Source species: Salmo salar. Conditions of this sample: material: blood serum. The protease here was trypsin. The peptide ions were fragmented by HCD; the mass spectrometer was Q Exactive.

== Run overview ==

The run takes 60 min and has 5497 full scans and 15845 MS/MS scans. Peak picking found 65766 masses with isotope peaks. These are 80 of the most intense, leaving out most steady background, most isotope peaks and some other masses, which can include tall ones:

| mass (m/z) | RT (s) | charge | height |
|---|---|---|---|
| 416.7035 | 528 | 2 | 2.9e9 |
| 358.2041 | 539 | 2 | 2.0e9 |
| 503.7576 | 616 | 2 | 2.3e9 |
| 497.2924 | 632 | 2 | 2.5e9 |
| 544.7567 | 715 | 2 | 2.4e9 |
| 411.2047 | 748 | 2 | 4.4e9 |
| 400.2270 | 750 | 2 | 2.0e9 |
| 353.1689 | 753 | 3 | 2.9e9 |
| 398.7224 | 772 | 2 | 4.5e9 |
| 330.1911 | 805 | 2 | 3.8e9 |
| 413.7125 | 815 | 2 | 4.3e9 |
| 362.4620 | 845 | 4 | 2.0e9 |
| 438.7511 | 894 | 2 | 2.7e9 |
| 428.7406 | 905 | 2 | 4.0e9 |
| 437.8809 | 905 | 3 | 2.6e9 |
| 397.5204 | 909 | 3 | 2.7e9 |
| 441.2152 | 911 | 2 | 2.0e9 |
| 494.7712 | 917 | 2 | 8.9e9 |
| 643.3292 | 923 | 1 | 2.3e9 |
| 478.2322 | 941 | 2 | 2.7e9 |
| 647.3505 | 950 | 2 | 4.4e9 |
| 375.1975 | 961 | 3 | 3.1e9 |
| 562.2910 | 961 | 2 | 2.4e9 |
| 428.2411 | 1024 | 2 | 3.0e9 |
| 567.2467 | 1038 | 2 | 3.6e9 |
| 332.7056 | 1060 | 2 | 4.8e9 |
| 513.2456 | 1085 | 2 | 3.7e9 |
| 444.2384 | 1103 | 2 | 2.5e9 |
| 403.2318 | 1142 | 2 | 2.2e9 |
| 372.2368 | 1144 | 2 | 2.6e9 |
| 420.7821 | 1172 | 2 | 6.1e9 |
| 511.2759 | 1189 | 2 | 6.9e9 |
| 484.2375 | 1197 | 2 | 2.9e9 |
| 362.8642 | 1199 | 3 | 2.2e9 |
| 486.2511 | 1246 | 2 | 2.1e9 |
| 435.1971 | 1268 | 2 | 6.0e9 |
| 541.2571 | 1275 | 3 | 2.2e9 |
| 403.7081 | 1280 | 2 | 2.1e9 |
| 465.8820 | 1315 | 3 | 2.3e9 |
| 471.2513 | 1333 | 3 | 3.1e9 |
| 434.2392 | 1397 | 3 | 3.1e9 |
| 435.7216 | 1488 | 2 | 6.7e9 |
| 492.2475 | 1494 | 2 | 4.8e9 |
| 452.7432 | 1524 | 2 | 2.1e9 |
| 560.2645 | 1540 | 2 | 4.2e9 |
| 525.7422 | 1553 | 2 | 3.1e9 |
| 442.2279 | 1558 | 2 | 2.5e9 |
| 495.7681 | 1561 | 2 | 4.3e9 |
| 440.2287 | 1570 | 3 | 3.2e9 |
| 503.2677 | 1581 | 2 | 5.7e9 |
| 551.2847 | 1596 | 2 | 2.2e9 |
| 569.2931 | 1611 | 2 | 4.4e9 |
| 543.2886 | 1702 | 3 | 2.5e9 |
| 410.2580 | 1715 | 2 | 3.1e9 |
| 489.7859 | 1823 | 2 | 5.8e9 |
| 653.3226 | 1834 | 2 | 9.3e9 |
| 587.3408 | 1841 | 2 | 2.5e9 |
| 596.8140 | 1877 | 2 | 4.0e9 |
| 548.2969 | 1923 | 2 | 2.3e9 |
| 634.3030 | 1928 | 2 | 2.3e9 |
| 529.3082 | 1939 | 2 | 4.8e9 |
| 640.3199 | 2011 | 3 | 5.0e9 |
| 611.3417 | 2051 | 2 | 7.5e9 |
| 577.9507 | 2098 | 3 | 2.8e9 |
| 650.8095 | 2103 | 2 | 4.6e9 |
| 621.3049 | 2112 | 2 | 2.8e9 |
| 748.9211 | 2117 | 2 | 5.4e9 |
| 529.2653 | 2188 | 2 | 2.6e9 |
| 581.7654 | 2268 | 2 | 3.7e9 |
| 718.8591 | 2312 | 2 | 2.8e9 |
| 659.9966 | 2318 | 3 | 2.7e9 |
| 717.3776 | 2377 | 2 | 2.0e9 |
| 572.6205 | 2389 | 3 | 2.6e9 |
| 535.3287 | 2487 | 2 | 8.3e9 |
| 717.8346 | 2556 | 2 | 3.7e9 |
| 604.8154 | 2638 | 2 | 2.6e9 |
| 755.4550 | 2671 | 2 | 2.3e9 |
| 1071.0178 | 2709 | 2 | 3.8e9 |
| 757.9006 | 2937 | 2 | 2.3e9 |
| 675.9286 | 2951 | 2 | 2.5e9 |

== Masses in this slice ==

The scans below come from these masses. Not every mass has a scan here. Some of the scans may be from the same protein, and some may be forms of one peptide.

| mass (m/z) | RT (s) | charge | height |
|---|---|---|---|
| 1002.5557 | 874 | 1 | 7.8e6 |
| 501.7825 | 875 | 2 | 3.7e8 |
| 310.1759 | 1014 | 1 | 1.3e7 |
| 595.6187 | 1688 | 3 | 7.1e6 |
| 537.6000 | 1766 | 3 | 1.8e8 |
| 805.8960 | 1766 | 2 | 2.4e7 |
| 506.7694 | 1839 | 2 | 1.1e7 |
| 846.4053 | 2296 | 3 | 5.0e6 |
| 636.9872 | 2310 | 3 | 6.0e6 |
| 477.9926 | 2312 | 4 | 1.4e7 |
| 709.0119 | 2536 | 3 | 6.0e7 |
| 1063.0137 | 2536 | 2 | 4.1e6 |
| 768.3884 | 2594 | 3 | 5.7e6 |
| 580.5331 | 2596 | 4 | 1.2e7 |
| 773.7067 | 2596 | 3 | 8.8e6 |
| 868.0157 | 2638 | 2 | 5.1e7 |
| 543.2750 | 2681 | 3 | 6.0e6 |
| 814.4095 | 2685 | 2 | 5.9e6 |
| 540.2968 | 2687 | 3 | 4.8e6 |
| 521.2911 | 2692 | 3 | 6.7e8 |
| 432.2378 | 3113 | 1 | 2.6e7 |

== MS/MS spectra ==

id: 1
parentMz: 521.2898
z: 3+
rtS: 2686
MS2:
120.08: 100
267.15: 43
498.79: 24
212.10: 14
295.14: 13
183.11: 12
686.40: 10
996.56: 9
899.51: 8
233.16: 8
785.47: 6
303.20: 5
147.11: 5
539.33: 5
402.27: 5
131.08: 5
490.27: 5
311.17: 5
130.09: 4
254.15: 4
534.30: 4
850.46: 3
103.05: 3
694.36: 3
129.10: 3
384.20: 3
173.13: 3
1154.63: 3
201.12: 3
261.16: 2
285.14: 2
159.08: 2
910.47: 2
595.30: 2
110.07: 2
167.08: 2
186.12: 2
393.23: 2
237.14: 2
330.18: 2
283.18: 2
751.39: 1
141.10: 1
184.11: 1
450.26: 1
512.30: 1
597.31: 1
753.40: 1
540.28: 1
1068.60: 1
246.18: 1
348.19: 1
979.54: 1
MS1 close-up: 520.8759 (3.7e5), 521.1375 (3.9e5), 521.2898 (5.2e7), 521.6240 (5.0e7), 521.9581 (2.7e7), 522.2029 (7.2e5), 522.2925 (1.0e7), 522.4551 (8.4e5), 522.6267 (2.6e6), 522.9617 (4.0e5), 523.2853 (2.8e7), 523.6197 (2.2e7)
First choice: FFISAPNVFHVGVK
Posterior probability: 99%
Close rivals: nothing close
Ions assigned: 110.07 Imm-H, 120.08 Imm-F, 129.10 y1-H2O, 130.09 y1-NH3, 131.08 int(SA-CO), 147.11 y1, 159.08 int(SA), 173.13 int(IS-CO), 183.11 int(IS-H2O), 184.11 int(PN-CO), 201.12 int(IS), 212.10 int(PN), 233.16 int(FI-CO), 237.14 int(HV), 246.18 y2, 261.16 int(FI), 267.15 a2, 285.14 int(FH), 295.14 b2, 303.20 y3, 311.17 int(PNV), 330.18 int(FIS-H2O), 348.19 int(FIS), 384.20 int(VFH), 393.23 int(HVGV), 402.27 y4, 450.26 y8^2, 490.27 y9-NH3^2, 498.79 y9^2, 534.30 y10^2, 539.33 y5, 595.30 int(PNVFH), 686.40 y6, 694.36 int(PNVFHV), 785.47 y7, 899.51 y8, 979.54 y9-NH3, 996.56 y9, 1154.63 y11

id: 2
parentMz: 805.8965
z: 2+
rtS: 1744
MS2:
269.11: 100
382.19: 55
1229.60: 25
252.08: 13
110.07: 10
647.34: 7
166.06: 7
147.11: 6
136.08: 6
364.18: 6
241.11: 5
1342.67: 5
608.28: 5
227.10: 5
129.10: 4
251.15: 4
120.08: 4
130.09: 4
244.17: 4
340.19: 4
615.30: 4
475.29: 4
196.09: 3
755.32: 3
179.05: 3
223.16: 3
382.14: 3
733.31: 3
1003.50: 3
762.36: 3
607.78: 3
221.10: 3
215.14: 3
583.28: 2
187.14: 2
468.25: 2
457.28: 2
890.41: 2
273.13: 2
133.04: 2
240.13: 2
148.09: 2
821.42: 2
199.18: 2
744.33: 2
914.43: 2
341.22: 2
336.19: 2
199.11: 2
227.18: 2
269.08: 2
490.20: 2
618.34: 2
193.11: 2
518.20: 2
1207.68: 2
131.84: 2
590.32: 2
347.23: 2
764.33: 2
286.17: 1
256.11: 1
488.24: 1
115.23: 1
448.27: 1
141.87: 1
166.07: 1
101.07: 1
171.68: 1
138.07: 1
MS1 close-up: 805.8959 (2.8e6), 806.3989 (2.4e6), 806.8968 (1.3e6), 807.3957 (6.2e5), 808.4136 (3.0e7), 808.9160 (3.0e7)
First choice: MHLPELQDGDQTVK
Posterior probability: 99%
Close rivals: nothing close
Ions assigned: 101.07 Imm-Q, 110.07 Imm-H, 129.10 y1-H2O, 130.09 y1-NH3, 147.11 y1, 199.11 int(PE-CO), 223.16 int(HL-CO), 227.10 int(PE), 241.11 a2, 251.15 int(HL), 269.11 b2, 340.19 int(LPE), 347.23 y3, 364.18 b3-H2O, 382.19 b3, 457.28 y4-H2O, 468.25 int(PELQ), 475.29 y4, 590.32 y5, 608.28 b5, 615.30 y11^2, 647.34 y6, 762.36 y7, 890.41 y8, 1003.50 y9, 1229.60 y11, 1342.67 y12

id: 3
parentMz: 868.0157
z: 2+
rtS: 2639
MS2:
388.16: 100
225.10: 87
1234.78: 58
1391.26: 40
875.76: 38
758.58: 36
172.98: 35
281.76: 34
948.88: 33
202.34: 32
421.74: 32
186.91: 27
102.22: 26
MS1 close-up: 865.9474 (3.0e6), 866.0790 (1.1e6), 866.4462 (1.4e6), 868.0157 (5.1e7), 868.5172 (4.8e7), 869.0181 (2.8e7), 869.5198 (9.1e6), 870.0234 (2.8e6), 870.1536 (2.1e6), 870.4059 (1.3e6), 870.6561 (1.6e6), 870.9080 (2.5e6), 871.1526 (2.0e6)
First choice: SHYIPGVPLTVVVVVR
Posterior probability: 60%
Close rivals: another sequence or form - 40%
Ions assigned: 225.10 b2, 388.16 b3, 1234.78 y12

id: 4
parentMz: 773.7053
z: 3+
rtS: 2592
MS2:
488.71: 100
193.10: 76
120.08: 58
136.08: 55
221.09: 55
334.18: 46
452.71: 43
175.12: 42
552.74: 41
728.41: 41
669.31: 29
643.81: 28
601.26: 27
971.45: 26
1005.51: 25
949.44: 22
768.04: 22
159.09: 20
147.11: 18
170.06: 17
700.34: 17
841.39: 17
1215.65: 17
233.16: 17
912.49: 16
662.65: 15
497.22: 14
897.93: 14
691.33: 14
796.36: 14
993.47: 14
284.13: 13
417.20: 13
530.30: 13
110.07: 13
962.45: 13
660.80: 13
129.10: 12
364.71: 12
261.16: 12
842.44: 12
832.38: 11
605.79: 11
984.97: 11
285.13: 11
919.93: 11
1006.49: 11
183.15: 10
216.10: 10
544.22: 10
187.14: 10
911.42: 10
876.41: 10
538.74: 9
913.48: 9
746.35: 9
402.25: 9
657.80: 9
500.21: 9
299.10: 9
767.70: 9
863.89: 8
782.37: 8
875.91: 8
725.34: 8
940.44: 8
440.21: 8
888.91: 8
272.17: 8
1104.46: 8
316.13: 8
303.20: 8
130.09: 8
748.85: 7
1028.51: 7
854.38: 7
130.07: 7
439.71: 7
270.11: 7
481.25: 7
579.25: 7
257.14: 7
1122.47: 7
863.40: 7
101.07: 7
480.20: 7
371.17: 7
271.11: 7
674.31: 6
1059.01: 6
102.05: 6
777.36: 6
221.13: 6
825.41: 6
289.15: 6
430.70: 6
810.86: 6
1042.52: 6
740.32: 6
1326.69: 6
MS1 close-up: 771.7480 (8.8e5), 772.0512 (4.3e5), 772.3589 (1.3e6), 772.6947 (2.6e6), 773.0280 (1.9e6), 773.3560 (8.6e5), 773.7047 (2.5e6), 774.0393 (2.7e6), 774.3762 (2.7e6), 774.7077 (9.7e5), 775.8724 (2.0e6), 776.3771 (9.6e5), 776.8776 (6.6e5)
First choice: GYIFIQTDQPIYNPTQQVR plus a calcium ion in place of two protons (+37.947 Da), site not determined
Posterior probability: 90%
Close rivals: nothing close
Ions assigned: 101.07 Imm-Q, 120.08 Imm-F, 136.08 Imm-Y, 175.12 y1, 193.10 a2, 221.09 b2, 257.14 y4-NH3^2, 334.18 b3, 364.71 y6^2, 402.25 y3, 481.25 b4, 530.30 y4, 662.65 y16^3, 700.34 y17^3, 728.41 y6, 740.32 y12-NH3^2, 748.85 y12^2, 767.70 precursor-H2O^3, 768.04 precursor-NH3^3, 825.41 y7-NH3, 842.44 y7, 854.38 y14-H2O^2, 863.40 y14^2, 911.42 y15-NH3^2, 919.93 y15^2, 984.97 y16-NH3^2, 993.47 y16^2, 1005.51 y8, 1104.46 b9, 1215.65 y10, 1326.69 y11-NH3

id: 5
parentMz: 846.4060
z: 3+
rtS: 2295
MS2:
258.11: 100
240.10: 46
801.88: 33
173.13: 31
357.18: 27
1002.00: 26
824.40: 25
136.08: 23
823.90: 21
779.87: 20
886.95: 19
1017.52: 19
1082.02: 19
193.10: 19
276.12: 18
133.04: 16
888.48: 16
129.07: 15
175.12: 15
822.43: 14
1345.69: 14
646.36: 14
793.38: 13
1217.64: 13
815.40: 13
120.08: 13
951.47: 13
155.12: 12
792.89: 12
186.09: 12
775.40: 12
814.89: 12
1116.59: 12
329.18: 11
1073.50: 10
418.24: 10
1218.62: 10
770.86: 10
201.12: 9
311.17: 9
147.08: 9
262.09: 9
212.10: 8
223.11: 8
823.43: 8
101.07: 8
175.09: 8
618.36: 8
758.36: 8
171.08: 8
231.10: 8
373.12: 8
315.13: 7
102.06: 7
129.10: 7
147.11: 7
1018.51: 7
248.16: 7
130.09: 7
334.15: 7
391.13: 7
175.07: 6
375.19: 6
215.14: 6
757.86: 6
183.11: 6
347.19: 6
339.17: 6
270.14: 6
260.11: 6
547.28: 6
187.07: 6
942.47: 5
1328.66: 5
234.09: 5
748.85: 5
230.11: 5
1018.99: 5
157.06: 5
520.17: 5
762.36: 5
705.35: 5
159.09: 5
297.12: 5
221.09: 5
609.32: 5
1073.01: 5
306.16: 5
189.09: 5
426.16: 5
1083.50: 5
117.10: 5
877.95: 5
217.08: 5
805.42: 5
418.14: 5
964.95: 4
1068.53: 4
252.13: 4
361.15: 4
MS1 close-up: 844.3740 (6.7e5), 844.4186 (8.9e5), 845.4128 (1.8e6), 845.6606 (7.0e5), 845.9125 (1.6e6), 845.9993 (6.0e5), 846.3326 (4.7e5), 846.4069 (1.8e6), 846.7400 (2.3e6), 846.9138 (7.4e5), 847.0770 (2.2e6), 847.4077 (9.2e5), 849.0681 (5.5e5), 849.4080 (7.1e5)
First choice: SSTVC[Carbamidomethyl]TEEGQIQTVELEVERDK
Posterior probability: 99%
Close rivals: nothing close
Ions assigned: 101.07 Imm-Q, 102.06 Imm-E, 129.10 y1-H2O, 130.09 y1-NH3, 133.04 Imm-C(cam), 147.08 a2, 147.11 y1, 157.06 b2-H2O, 175.07 b2, 258.11 b3-H2O, 276.12 b3, 297.12 int(EGQ-H2O), 311.17 int(QTV-H2O), 315.13 int(EGQ), 329.18 int(QTV), 347.19 a4, 357.18 b4-H2O, 361.15 int(TVC[Carbamidomethyl]), 373.12 int(C[Carbamidomethyl]TE-H2O), 375.19 b4, 391.13 int(C[Carbamidomethyl]TE), 418.24 y3, 520.17 int(C[Carbamidomethyl]TEE), 547.28 y4, 609.32 y10^2, 646.36 y5, 758.36 y6-NH3, 775.40 y6, 822.43 y14^2, 877.95 y15-H2O^2, 886.95 y15^2, 888.48 y7, 942.47 y16-H2O^2, 951.47 y16^2, 1002.00 y17^2, 1017.52 y8, 1073.01 y18-H2O^2, 1073.50 y18-NH3^2, 1082.02 y18^2, 1116.59 y9, 1217.64 y10, 1328.66 y11-NH3, 1345.69 y11

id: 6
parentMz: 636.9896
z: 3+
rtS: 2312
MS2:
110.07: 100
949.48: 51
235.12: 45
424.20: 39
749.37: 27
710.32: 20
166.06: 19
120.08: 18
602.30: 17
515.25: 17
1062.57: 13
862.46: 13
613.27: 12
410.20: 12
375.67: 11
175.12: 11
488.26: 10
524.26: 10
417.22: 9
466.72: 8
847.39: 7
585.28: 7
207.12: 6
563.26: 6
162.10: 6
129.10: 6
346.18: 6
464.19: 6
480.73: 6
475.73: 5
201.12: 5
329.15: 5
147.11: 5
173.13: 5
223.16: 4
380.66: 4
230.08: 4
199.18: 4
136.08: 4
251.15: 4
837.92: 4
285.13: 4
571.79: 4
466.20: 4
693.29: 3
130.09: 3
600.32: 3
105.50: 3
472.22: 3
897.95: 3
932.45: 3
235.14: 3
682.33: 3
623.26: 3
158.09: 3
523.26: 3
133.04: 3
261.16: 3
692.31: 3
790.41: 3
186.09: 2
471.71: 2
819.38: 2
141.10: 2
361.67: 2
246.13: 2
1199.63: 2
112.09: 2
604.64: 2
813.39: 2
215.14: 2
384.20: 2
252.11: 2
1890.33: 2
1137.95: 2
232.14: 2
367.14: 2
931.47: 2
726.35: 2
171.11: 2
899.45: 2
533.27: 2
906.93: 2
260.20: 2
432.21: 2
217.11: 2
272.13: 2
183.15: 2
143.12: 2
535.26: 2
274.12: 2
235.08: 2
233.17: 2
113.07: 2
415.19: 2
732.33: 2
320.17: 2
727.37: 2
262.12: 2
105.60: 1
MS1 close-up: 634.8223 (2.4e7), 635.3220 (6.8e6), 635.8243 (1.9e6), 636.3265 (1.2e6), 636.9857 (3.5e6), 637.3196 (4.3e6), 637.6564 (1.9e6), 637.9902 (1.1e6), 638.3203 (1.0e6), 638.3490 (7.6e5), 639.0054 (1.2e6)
First choice: PHNDVFHISIFNAAGNR
Posterior probability: 99%
Close rivals: nothing close
Ions assigned: 110.07 Imm-H, 112.09 Imm-R-NH3, 120.08 Imm-F, 158.09 y1-NH3, 173.13 int(IS-CO), 175.12 y1, 186.09 int(NA), 201.12 int(IS), 207.12 a2, 217.11 b2-H2O, 223.16 int(HI-CO), 230.08 int(ND), 233.17 int(IF-CO), 235.12 b2, 251.15 int(HI), 252.11 int(HN), 261.16 int(IF), 262.12 int(FN), 272.13 y2-NH3, 285.13 int(FH), 329.15 int(NDV), 346.18 y3, 367.14 int(HND), 384.20 int(VFH), 415.19 b7-H2O^2, 417.22 y4, 424.20 b7^2, 464.19 b4, 466.20 int(HNDV), 472.22 b8-NH3^2, 480.73 b8^2, 488.26 y5, 515.25 b9-H2O^2, 524.26 b9^2, 535.26 a5, 563.26 b5, 571.79 b10-H2O^2, 585.28 y6-NH3, 600.32 y11^2, 602.30 y6, 604.64 y16^3, 682.33 a6, 692.31 b6-H2O, 693.29 b6-NH3, 710.32 b6, 749.37 y7, 837.92 y15^2, 847.39 b7, 862.46 y8, 931.47 y9-H2O, 932.45 y9-NH3, 949.48 y9, 1062.57 y10, 1199.63 y11

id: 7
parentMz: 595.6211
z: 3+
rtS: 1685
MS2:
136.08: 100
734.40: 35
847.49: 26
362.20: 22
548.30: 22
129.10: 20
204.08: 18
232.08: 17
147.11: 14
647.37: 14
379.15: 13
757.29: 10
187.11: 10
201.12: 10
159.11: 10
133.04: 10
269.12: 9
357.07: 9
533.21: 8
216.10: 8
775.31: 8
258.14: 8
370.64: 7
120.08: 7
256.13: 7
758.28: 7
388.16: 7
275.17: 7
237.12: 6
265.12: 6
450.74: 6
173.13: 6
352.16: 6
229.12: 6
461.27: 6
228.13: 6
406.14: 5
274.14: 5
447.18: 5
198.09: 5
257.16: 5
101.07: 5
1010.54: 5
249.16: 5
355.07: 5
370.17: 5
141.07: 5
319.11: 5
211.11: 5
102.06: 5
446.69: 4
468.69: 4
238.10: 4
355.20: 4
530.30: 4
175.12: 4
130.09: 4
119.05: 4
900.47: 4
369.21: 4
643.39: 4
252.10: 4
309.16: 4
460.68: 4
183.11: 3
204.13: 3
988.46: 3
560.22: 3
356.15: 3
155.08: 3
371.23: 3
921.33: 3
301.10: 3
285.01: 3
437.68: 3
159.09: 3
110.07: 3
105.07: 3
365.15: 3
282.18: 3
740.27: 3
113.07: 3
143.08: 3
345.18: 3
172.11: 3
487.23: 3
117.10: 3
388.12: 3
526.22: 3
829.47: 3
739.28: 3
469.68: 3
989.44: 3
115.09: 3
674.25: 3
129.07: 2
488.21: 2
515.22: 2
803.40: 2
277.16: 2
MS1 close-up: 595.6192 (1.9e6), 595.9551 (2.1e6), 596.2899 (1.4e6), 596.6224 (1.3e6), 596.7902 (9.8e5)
First choice: C[Carbamidomethyl]ASSPGNTYLSVSVSQK
Posterior probability: 99%
Close rivals: nothing close
Ions assigned: 101.07 Imm-Q, 129.10 y1-H2O, 130.09 y1-NH3, 133.04 a1, 136.08 Imm-Y, 147.11 y1, 155.08 int(PG), 159.11 int(SV-CO), 173.13 int(LS-CO), 183.11 int(LS-H2O), 187.11 int(SV), 198.09 int(NT-H2O), 201.12 int(LS), 204.08 a2, 216.10 int(NT), 232.08 b2, 237.12 int(TY-CO), 249.16 int(YL-CO), 256.13 int(SVS-H2O), 257.16 y2-H2O, 258.14 y2-NH3, 265.12 int(TY), 269.12 int(PGN), 274.14 int(SVS), 275.17 y2, 277.16 int(YL), 301.10 b3-H2O, 319.11 b3, 345.18 y3-NH3, 356.15 int(SPGN), 362.20 y3, 370.17 int(PGNT), 406.14 b4, 461.27 y4, 530.30 y5-H2O, 548.30 y5, 560.22 b6, 647.37 y6, 674.25 b7, 734.40 y7, 757.29 b8-H2O, 758.28 b8-NH3, 775.31 b8, 829.47 y8-H2O, 847.49 y8, 921.33 b9-NH3, 1010.54 y9

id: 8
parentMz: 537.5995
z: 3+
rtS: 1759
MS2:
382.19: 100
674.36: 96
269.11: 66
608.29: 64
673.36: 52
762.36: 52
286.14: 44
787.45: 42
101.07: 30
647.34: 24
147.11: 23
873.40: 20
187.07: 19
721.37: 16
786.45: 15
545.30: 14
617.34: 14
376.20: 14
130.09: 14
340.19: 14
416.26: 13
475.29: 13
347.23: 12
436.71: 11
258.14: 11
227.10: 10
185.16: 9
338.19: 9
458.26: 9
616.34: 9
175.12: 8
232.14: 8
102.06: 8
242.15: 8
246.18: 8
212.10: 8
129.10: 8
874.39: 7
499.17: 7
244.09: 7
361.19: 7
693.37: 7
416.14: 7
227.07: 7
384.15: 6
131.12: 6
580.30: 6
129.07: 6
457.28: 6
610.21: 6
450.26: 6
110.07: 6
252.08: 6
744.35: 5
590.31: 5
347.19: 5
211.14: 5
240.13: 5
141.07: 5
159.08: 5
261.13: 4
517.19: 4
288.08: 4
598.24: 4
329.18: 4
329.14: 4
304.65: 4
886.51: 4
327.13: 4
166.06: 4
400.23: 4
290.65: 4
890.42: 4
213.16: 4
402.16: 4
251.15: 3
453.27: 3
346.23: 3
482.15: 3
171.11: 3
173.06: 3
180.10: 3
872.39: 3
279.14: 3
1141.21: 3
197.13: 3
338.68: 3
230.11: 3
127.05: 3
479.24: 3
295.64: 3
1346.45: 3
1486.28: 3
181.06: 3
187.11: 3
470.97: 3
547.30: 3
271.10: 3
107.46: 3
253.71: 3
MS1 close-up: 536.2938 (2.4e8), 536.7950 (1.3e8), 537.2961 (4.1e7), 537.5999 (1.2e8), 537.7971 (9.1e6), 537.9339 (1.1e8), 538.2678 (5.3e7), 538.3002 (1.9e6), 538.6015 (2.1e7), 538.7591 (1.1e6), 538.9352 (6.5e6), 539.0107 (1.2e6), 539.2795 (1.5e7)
The same neutral mass as scan 2, at another charge and at about the same time. Recurring here: scan 2's b5, y1, y3, y4, y5, y6, y7 and y8.
First choice: MHLPELQDGDQTVK
Posterior probability: 99%
Close rivals: nothing close
Ions assigned: 101.07 Imm-Q, 102.06 Imm-E, 110.07 Imm-H, 129.10 y1-H2O, 130.09 y1-NH3, 147.11 y1, 173.06 int(DG), 211.14 int(LP), 212.10 int(QT-H2O), 227.10 int(PE), 230.11 int(QT), 242.15 int(LQ), 244.09 int(QD), 246.18 y2, 251.15 int(HL), 269.11 b2, 288.08 int(DGD), 295.64 b5-H2O^2, 304.65 b5^2, 329.18 int(QTV), 340.19 int(LPE), 347.23 y3, 361.19 b6^2, 382.19 b3, 402.16 int(GDQT), 416.14 int(QDGD), 436.71 y8-H2O^2, 453.27 int(LPEL), 457.28 y4-H2O, 458.26 y4-NH3, 475.29 y4, 479.24 b4, 590.31 y5, 608.29 b5, 647.34 y6, 693.37 a6, 721.37 b6, 744.35 y7-H2O, 762.36 y7, 873.40 y8-NH3, 890.42 y8

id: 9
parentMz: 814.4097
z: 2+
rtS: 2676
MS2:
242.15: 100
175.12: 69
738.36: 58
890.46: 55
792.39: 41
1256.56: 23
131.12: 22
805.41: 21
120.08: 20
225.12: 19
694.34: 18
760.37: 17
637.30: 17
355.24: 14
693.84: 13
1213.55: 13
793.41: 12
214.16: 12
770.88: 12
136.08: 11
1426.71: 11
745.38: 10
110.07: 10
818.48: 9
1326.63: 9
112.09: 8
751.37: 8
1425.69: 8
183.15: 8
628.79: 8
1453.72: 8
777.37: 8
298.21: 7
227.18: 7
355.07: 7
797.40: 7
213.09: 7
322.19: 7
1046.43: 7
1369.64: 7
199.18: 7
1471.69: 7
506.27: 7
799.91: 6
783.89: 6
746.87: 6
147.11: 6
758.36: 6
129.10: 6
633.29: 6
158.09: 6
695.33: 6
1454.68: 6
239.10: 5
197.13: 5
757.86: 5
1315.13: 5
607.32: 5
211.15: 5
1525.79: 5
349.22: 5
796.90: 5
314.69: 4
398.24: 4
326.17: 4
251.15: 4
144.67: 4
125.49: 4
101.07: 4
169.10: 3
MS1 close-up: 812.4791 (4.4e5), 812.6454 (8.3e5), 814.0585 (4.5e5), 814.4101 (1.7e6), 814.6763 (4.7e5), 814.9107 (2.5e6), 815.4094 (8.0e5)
First choice: IQLPITSDMTPSFR + a sodium ion in place of a proton (+21.982 Da) (site open)
Posterior probability: 90%
Close rivals: nothing close
Ions assigned: 101.07 Imm-Q, 112.09 Imm-R-NH3, 120.08 Imm-F, 158.09 y1-NH3, 175.12 y1, 183.15 int(LP-CO), 211.15 int(LP), 214.16 a2, 225.12 b2-NH3, 242.15 b2, 322.19 y2, 355.24 b3, 506.27 y4, 607.32 y5, 628.79 y11-NH3^2, 637.30 y11^2, 693.84 y12^2, 694.34 y12^2 iso1, 738.36 y6, 757.86 y13^2, 805.41 precursor-H2O^2, 890.46 b8, 1046.43 y9-NH3, 1256.56 y11-NH3, 1369.64 y12-NH3, 1453.72 b13

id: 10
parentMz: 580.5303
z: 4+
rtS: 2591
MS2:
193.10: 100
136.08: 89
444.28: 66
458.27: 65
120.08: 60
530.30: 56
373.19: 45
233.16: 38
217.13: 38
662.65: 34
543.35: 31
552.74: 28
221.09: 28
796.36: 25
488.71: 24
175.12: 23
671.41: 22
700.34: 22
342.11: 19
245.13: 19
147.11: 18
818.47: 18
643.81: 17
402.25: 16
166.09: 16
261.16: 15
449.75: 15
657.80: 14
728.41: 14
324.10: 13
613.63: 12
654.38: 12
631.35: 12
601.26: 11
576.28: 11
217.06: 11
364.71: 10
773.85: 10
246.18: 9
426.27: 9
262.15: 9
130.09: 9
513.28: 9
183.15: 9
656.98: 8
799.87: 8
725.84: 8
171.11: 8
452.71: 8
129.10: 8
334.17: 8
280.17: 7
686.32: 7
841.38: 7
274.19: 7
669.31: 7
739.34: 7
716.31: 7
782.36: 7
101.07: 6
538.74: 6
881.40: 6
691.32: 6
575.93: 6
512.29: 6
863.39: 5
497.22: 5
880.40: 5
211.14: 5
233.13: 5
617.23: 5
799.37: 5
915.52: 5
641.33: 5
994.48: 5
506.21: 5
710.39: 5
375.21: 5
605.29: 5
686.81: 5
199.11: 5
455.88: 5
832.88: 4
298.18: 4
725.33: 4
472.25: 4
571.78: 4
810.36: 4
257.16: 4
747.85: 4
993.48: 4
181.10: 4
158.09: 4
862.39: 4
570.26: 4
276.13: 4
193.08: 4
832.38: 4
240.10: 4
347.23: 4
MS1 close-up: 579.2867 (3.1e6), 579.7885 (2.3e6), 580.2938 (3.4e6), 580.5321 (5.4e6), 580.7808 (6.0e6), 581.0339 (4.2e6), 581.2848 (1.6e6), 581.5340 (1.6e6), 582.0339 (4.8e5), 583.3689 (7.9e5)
The same neutral mass and time as scan 4, whose y3, y4, y6, y6^2, y14^2, y16^2, y16^3 and y17^3 recur. So it is probably the same peptide, although on its own this scan gives no match.
First choice: unidentified

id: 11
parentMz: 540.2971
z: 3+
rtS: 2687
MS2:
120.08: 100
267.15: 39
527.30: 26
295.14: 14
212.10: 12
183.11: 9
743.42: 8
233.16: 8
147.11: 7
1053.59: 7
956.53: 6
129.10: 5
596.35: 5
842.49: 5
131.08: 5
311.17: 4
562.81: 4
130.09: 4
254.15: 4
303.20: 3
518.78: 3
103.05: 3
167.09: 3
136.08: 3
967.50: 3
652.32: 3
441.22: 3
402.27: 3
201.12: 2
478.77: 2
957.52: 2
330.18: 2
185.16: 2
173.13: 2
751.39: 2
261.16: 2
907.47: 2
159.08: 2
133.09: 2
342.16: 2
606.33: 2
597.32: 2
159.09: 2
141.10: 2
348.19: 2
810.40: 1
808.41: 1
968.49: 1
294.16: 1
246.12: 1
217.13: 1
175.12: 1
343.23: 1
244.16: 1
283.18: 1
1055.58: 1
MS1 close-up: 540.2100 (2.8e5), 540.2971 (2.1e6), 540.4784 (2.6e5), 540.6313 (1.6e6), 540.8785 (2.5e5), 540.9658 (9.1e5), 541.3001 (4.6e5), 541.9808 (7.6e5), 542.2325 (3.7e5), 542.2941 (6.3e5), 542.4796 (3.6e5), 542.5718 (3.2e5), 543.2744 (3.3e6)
Against scan 1, this peptide measures about 57.02 Da heavier. Recurring here: that scan's b2, y1, y3 and y4. Shifted by that mass, divided by the ion's charge: that scan's y5 to 596.35, y6 to 743.42, y7 to 842.49, y8 to 956.53, y8^2 to 478.77.
First choice: FFISAPNVFH[Carbamidomethyl]VGVK
Posterior probability: 90%
Close rivals: nothing close
Ions assigned: 120.08 Imm-F, 129.10 y1-H2O, 130.09 y1-NH3, 131.08 int(SA-CO), 147.11 y1, 159.08 int(SA), 173.13 int(IS-CO), 183.11 int(IS-H2O), 201.12 int(IS), 212.10 int(PN), 233.16 int(FI-CO), 261.16 int(FI), 267.15 a2, 294.16 int(H[Carbamidomethyl]V), 295.14 b2, 303.20 y3, 311.17 int(PNV), 330.18 int(FIS-H2O), 342.16 int(FH[Carbamidomethyl]), 348.19 int(FIS), 402.27 y4, 441.22 int(VFH[Carbamidomethyl]), 478.77 y8^2, 518.78 y9-NH3^2, 527.30 y9^2, 562.81 y10^2, 596.35 y5, 597.32 y11-H2O^2, 606.33 y11^2, 652.32 int(PNVFH[Carbamidomethyl]), 743.42 y6, 751.39 int(PNVFH[Carbamidomethyl]V), 842.49 y7, 956.53 y8, 1053.59 y9

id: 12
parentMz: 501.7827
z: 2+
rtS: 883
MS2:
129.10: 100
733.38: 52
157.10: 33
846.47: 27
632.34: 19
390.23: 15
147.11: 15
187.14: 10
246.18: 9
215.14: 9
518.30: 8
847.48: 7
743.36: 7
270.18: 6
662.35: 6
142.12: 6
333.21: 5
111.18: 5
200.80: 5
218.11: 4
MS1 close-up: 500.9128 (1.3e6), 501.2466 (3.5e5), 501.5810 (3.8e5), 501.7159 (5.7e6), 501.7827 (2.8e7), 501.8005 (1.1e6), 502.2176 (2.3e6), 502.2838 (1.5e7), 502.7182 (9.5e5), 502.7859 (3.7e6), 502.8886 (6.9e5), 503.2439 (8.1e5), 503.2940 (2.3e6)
First choice: GVLTNQGSVK
Posterior probability: 99%
Close rivals: nothing close
Ions assigned: 129.10 a2, 147.11 y1, 157.10 b2, 187.14 int(LT-CO), 215.14 int(LT), 246.18 y2, 270.18 b3, 333.21 y3, 390.23 y4, 518.30 y5, 632.34 y6, 733.38 y7, 846.47 y8

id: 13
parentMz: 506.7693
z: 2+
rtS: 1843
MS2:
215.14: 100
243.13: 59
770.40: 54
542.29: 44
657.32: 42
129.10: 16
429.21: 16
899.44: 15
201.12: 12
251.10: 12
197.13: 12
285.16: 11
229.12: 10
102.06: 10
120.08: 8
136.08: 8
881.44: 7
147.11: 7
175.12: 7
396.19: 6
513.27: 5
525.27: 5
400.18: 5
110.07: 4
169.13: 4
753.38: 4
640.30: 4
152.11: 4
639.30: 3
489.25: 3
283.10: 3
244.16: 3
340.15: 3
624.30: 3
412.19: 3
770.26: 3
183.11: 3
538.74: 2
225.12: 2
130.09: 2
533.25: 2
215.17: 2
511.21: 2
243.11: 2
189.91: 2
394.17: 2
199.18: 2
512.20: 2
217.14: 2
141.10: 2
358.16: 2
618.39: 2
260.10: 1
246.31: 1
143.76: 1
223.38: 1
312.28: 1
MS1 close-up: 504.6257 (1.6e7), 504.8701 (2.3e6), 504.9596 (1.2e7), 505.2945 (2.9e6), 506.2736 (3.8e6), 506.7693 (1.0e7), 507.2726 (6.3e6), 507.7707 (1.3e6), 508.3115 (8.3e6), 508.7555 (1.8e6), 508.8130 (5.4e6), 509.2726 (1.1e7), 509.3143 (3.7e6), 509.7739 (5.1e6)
First choice: LEIDLN[Ammonia-loss]GQK
Posterior probability: 40%
Close rivals: LEIDLNGQ[Ammonia-loss]K - 30%; another sequence or form - 30%
Positional isomers that this scan does not fully resolve.
Ions assigned (first sequence): 102.06 Imm-E, 129.10 y1-H2O, 130.09 y1-NH3, 147.11 y1, 201.12 int(ID-CO), 215.14 a2, 225.12 b2-H2O, 229.12 int(ID), 243.13 b2, 283.10 int(N[Ammonia-loss]GQ), 340.15 int(EID-H2O), 358.16 int(EID), 396.19 int(LN[Ammonia-loss]GQ), 412.19 y4-NH3, 429.21 y4, 525.27 y5-NH3, 542.29 y5, 639.30 y6-H2O, 640.30 y6-NH3, 657.32 y6, 753.38 y7-NH3, 770.40 y7, 881.44 y8-H2O, 899.44 y8

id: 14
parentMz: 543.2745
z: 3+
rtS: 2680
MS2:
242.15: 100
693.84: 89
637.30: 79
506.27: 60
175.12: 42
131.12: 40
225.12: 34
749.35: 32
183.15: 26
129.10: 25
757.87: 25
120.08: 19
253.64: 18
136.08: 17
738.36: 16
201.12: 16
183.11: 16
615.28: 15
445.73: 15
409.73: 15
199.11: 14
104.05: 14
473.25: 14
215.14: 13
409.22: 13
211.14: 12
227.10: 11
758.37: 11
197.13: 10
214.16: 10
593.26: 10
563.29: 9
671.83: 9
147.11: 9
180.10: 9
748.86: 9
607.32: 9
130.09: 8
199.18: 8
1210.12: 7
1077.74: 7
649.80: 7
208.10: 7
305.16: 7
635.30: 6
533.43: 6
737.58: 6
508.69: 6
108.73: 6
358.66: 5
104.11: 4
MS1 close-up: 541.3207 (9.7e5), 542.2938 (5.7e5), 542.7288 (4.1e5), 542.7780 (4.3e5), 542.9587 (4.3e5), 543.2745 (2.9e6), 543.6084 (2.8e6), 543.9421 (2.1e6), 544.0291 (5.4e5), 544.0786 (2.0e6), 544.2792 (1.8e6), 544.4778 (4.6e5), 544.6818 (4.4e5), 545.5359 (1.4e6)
Same neutral mass as scan 9, in a different charge state and at about the same time. The peaks in common include that scan's b2, y1, y4, y5, y6, y11^2, y12^2 and y13^2.
First choice: IQLPITSDMTPSFR, carrying a sodium ion in place of a proton (+21.982 Da) at an undetermined site
Posterior probability: 90%
Close rivals: nothing close
Ions assigned: 104.05 Imm-M, 120.08 Imm-F, 175.12 y1, 183.15 int(LP-CO), 197.13 int(IT-H2O), 199.11 int(TP), 211.14 int(LP), 214.16 a2, 215.14 int(IT), 225.12 b2-NH3, 242.15 b2, 253.64 y4^2, 305.16 y2-NH3, 409.22 y3, 506.27 y4, 607.32 y5, 637.30 y11^2, 693.84 y12^2, 738.36 y6, 748.86 y13-H2O^2, 749.35 y13-NH3^2, 757.87 y13^2

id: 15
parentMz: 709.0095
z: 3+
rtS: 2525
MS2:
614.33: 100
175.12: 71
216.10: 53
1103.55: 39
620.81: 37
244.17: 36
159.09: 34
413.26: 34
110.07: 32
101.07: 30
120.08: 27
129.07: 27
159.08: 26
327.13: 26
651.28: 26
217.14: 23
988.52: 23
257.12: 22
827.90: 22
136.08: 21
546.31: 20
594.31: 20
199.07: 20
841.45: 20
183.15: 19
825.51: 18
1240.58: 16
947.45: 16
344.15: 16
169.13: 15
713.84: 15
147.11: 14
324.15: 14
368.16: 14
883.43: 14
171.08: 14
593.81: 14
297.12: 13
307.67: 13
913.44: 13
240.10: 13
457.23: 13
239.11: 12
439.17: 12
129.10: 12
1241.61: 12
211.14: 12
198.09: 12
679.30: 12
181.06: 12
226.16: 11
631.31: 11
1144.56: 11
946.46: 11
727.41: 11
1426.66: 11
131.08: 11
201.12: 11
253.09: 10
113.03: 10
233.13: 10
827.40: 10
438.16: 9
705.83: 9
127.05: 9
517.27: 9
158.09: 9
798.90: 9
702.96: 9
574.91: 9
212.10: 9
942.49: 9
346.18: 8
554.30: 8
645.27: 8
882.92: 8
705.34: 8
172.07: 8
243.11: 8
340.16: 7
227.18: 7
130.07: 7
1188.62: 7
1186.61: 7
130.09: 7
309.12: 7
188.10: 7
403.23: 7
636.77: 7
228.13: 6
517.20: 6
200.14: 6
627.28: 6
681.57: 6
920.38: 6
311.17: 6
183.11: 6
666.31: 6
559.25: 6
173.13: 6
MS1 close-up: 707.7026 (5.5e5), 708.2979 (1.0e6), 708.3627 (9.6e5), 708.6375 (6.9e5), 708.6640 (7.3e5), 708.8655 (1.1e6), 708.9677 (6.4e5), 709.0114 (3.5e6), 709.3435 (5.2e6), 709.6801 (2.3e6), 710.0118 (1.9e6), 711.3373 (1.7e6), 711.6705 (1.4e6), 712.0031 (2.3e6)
First choice: TNQQGAVWHDFNLPNLDR
Posterior probability: 99%
Close rivals: nothing close
Ions assigned: 101.07 Imm-Q, 110.07 Imm-H, 120.08 Imm-F, 129.07 int(GA), 158.09 y1-NH3, 159.09 Imm-W, 175.12 y1, 183.15 int(LP-CO), 188.10 a2, 198.09 b2-H2O, 199.07 b2-NH3, 200.14 int(NL-CO), 211.14 int(LP), 212.10 int(PN), 216.10 b2, 228.13 int(NL), 243.11 int(NQ), 253.09 int(HD), 257.12 int(QQ), 307.67 y5^2, 324.15 int(WH), 327.13 b3-NH3, 344.15 b3, 403.23 y3, 439.17 int(WHD), 517.27 y4, 614.33 y5, 620.81 y10^2, 705.34 y11-NH3^2, 713.84 y11^2, 727.41 y6, 798.90 y13^2, 827.40 y14^2, 841.45 y7, 882.92 y15-NH3^2, 883.43 y15-NH3^2 iso1, 946.46 y16-H2O^2, 988.52 y8, 1103.55 y9, 1426.66 y11

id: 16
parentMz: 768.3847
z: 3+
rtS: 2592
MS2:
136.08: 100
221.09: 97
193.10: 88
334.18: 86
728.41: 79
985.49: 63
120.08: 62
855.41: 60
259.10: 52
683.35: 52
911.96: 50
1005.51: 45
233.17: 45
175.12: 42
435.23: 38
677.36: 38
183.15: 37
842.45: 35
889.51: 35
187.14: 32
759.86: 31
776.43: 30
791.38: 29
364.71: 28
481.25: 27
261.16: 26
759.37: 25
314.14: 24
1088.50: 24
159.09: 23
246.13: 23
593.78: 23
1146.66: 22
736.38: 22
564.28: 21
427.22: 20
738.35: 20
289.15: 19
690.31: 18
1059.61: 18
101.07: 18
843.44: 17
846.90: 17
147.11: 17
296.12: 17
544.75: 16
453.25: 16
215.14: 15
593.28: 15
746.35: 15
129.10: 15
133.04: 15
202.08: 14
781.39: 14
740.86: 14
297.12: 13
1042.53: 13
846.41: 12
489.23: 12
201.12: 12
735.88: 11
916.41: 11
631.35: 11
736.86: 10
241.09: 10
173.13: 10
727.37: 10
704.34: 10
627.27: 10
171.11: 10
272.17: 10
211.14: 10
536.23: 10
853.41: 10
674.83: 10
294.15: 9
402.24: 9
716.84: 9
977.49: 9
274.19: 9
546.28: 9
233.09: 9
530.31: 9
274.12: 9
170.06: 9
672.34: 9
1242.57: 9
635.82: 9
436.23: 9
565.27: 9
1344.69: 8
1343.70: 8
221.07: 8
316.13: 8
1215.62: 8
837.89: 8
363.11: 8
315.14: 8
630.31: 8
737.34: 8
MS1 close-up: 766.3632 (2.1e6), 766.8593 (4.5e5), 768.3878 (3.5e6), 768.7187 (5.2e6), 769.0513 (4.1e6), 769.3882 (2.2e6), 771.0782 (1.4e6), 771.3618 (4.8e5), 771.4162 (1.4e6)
Compared with scan 4, the neutral mass is about 15.96 Da lighter. Shared peaks include scan 4's b4, y1, y3, y4, y6, y6^2, y7 and y8. Moved by the same mass, divided by the ion's charge: scan 4's b9 to 1088.50, y12^2 to 740.86, y14^2 to 855.41, y15^2 to 911.96, y16^2 to 985.49.
First choice: GYIFIQTDQPIYNPTQQVR and a sodium ion in place of a proton (+21.982 Da), position not fixed by the fragments
Posterior probability: 90%
Close rivals: nothing close
Ions assigned: 101.07 Imm-Q, 120.08 Imm-F, 136.08 Imm-Y, 175.12 y1, 183.15 int(PI-CO), 193.10 a2, 211.14 int(PI), 221.09 b2, 233.17 int(IF-CO), 261.16 int(IF), 274.19 y2, 334.18 b3, 364.71 y6^2, 402.24 y3, 453.25 a4, 481.25 b4, 530.31 y4, 631.35 y5, 728.41 y6, 740.86 y12^2, 791.38 y13^2, 842.45 y7, 846.41 y14-H2O^2, 846.90 y14-NH3^2, 855.41 y14^2, 911.96 y15^2, 985.49 y16^2, 1005.51 y8, 1088.50 b9, 1343.70 y11, 1344.69 y11 iso1

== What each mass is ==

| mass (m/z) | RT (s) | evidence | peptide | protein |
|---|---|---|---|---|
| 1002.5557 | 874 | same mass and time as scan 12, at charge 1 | GVLTNQGSVK | Complement C4 (A0ABM3EVL7) |
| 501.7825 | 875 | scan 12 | GVLTNQGSVK | Complement C4 (A0ABM3EVL7) |
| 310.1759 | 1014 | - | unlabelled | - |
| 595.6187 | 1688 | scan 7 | C[Carbamidomethyl]ASSPGNTYLSVSVSQK | Complement C4 (A0ABM3EVL7) |
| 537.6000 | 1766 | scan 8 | MHLPELQDGDQTVK | Complement C4 (A0ABM3EVL7) |
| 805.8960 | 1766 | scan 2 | MHLPELQDGDQTVK | Complement C4 (A0ABM3EVL7) |
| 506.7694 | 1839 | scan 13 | LEIDLN[Ammonia-loss]GQK (only a guess) | Complement C4 (A0ABM3EVL7), if the peptide is right |
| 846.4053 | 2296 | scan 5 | SSTVC[Carbamidomethyl]TEEGQIQTVELEVERDK | Complement C4 (A0ABM3EVL7) |
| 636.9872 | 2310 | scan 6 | PHNDVFHISIFNAAGNR | Complement C4 (A0ABM3EVL7) |
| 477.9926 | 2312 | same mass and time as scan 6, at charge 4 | PHNDVFHISIFNAAGNR | Complement C4 (A0ABM3EVL7) |
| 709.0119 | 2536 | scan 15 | TNQQGAVWHDFNLPNLDR | Complement C4 (A0ABM3EVL7) |
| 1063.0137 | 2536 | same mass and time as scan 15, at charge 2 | TNQQGAVWHDFNLPNLDR | Complement C4 (A0ABM3EVL7) |
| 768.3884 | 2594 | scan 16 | GYIFIQTDQPIYNPTQQVR with a sodium ion in place of a proton (+21.982 Da); the site is not settled | Complement C4 (A0ABM3EVL7) |
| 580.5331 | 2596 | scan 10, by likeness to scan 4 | GYIFIQTDQPIYNPTQQVR with a calcium ion in place of two protons (+37.947 Da) (unlocalised) | Complement C4 (A0ABM3EVL7) |
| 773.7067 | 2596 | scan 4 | GYIFIQTDQPIYNPTQQVR plus a calcium ion in place of two protons (+37.947 Da), site not determined | Complement C4 (A0ABM3EVL7) |
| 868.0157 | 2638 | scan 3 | SHYIPGVPLTVVVVVR (uncertain) | Complement C4 (A0ABM3EVL7), if the peptide is right |
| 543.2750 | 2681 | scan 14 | IQLPITSDMTPSFR with a sodium ion in place of a proton (+21.982 Da) (unlocalised) | Complement C4 (A0ABM3EVL7) |
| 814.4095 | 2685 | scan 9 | IQLPITSDMTPSFR plus a sodium ion in place of a proton (+21.982 Da), site not determined | Complement C4 (A0ABM3EVL7) |
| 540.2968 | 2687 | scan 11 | FFISAPNVFH[Carbamidomethyl]VGVK | Complement C4 (A0ABM3EVL7) |
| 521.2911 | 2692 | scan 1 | FFISAPNVFHVGVK | Complement C4 (A0ABM3EVL7) |
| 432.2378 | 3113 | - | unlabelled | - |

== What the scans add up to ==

- Scans 1, 2, 4, 5, 6, 7, 8, 9, 11, 12, 14, 15 and 16: 9 peptides of Complement C4 (LOC106573398, A0ABM3EVL7). These scans cover residues 24-37, 70-91, 125-143, 155-171, 398-429, 448-464, 496-505 and 512-525 of its 1724 residues. Scans 3 and 13 may belong here too.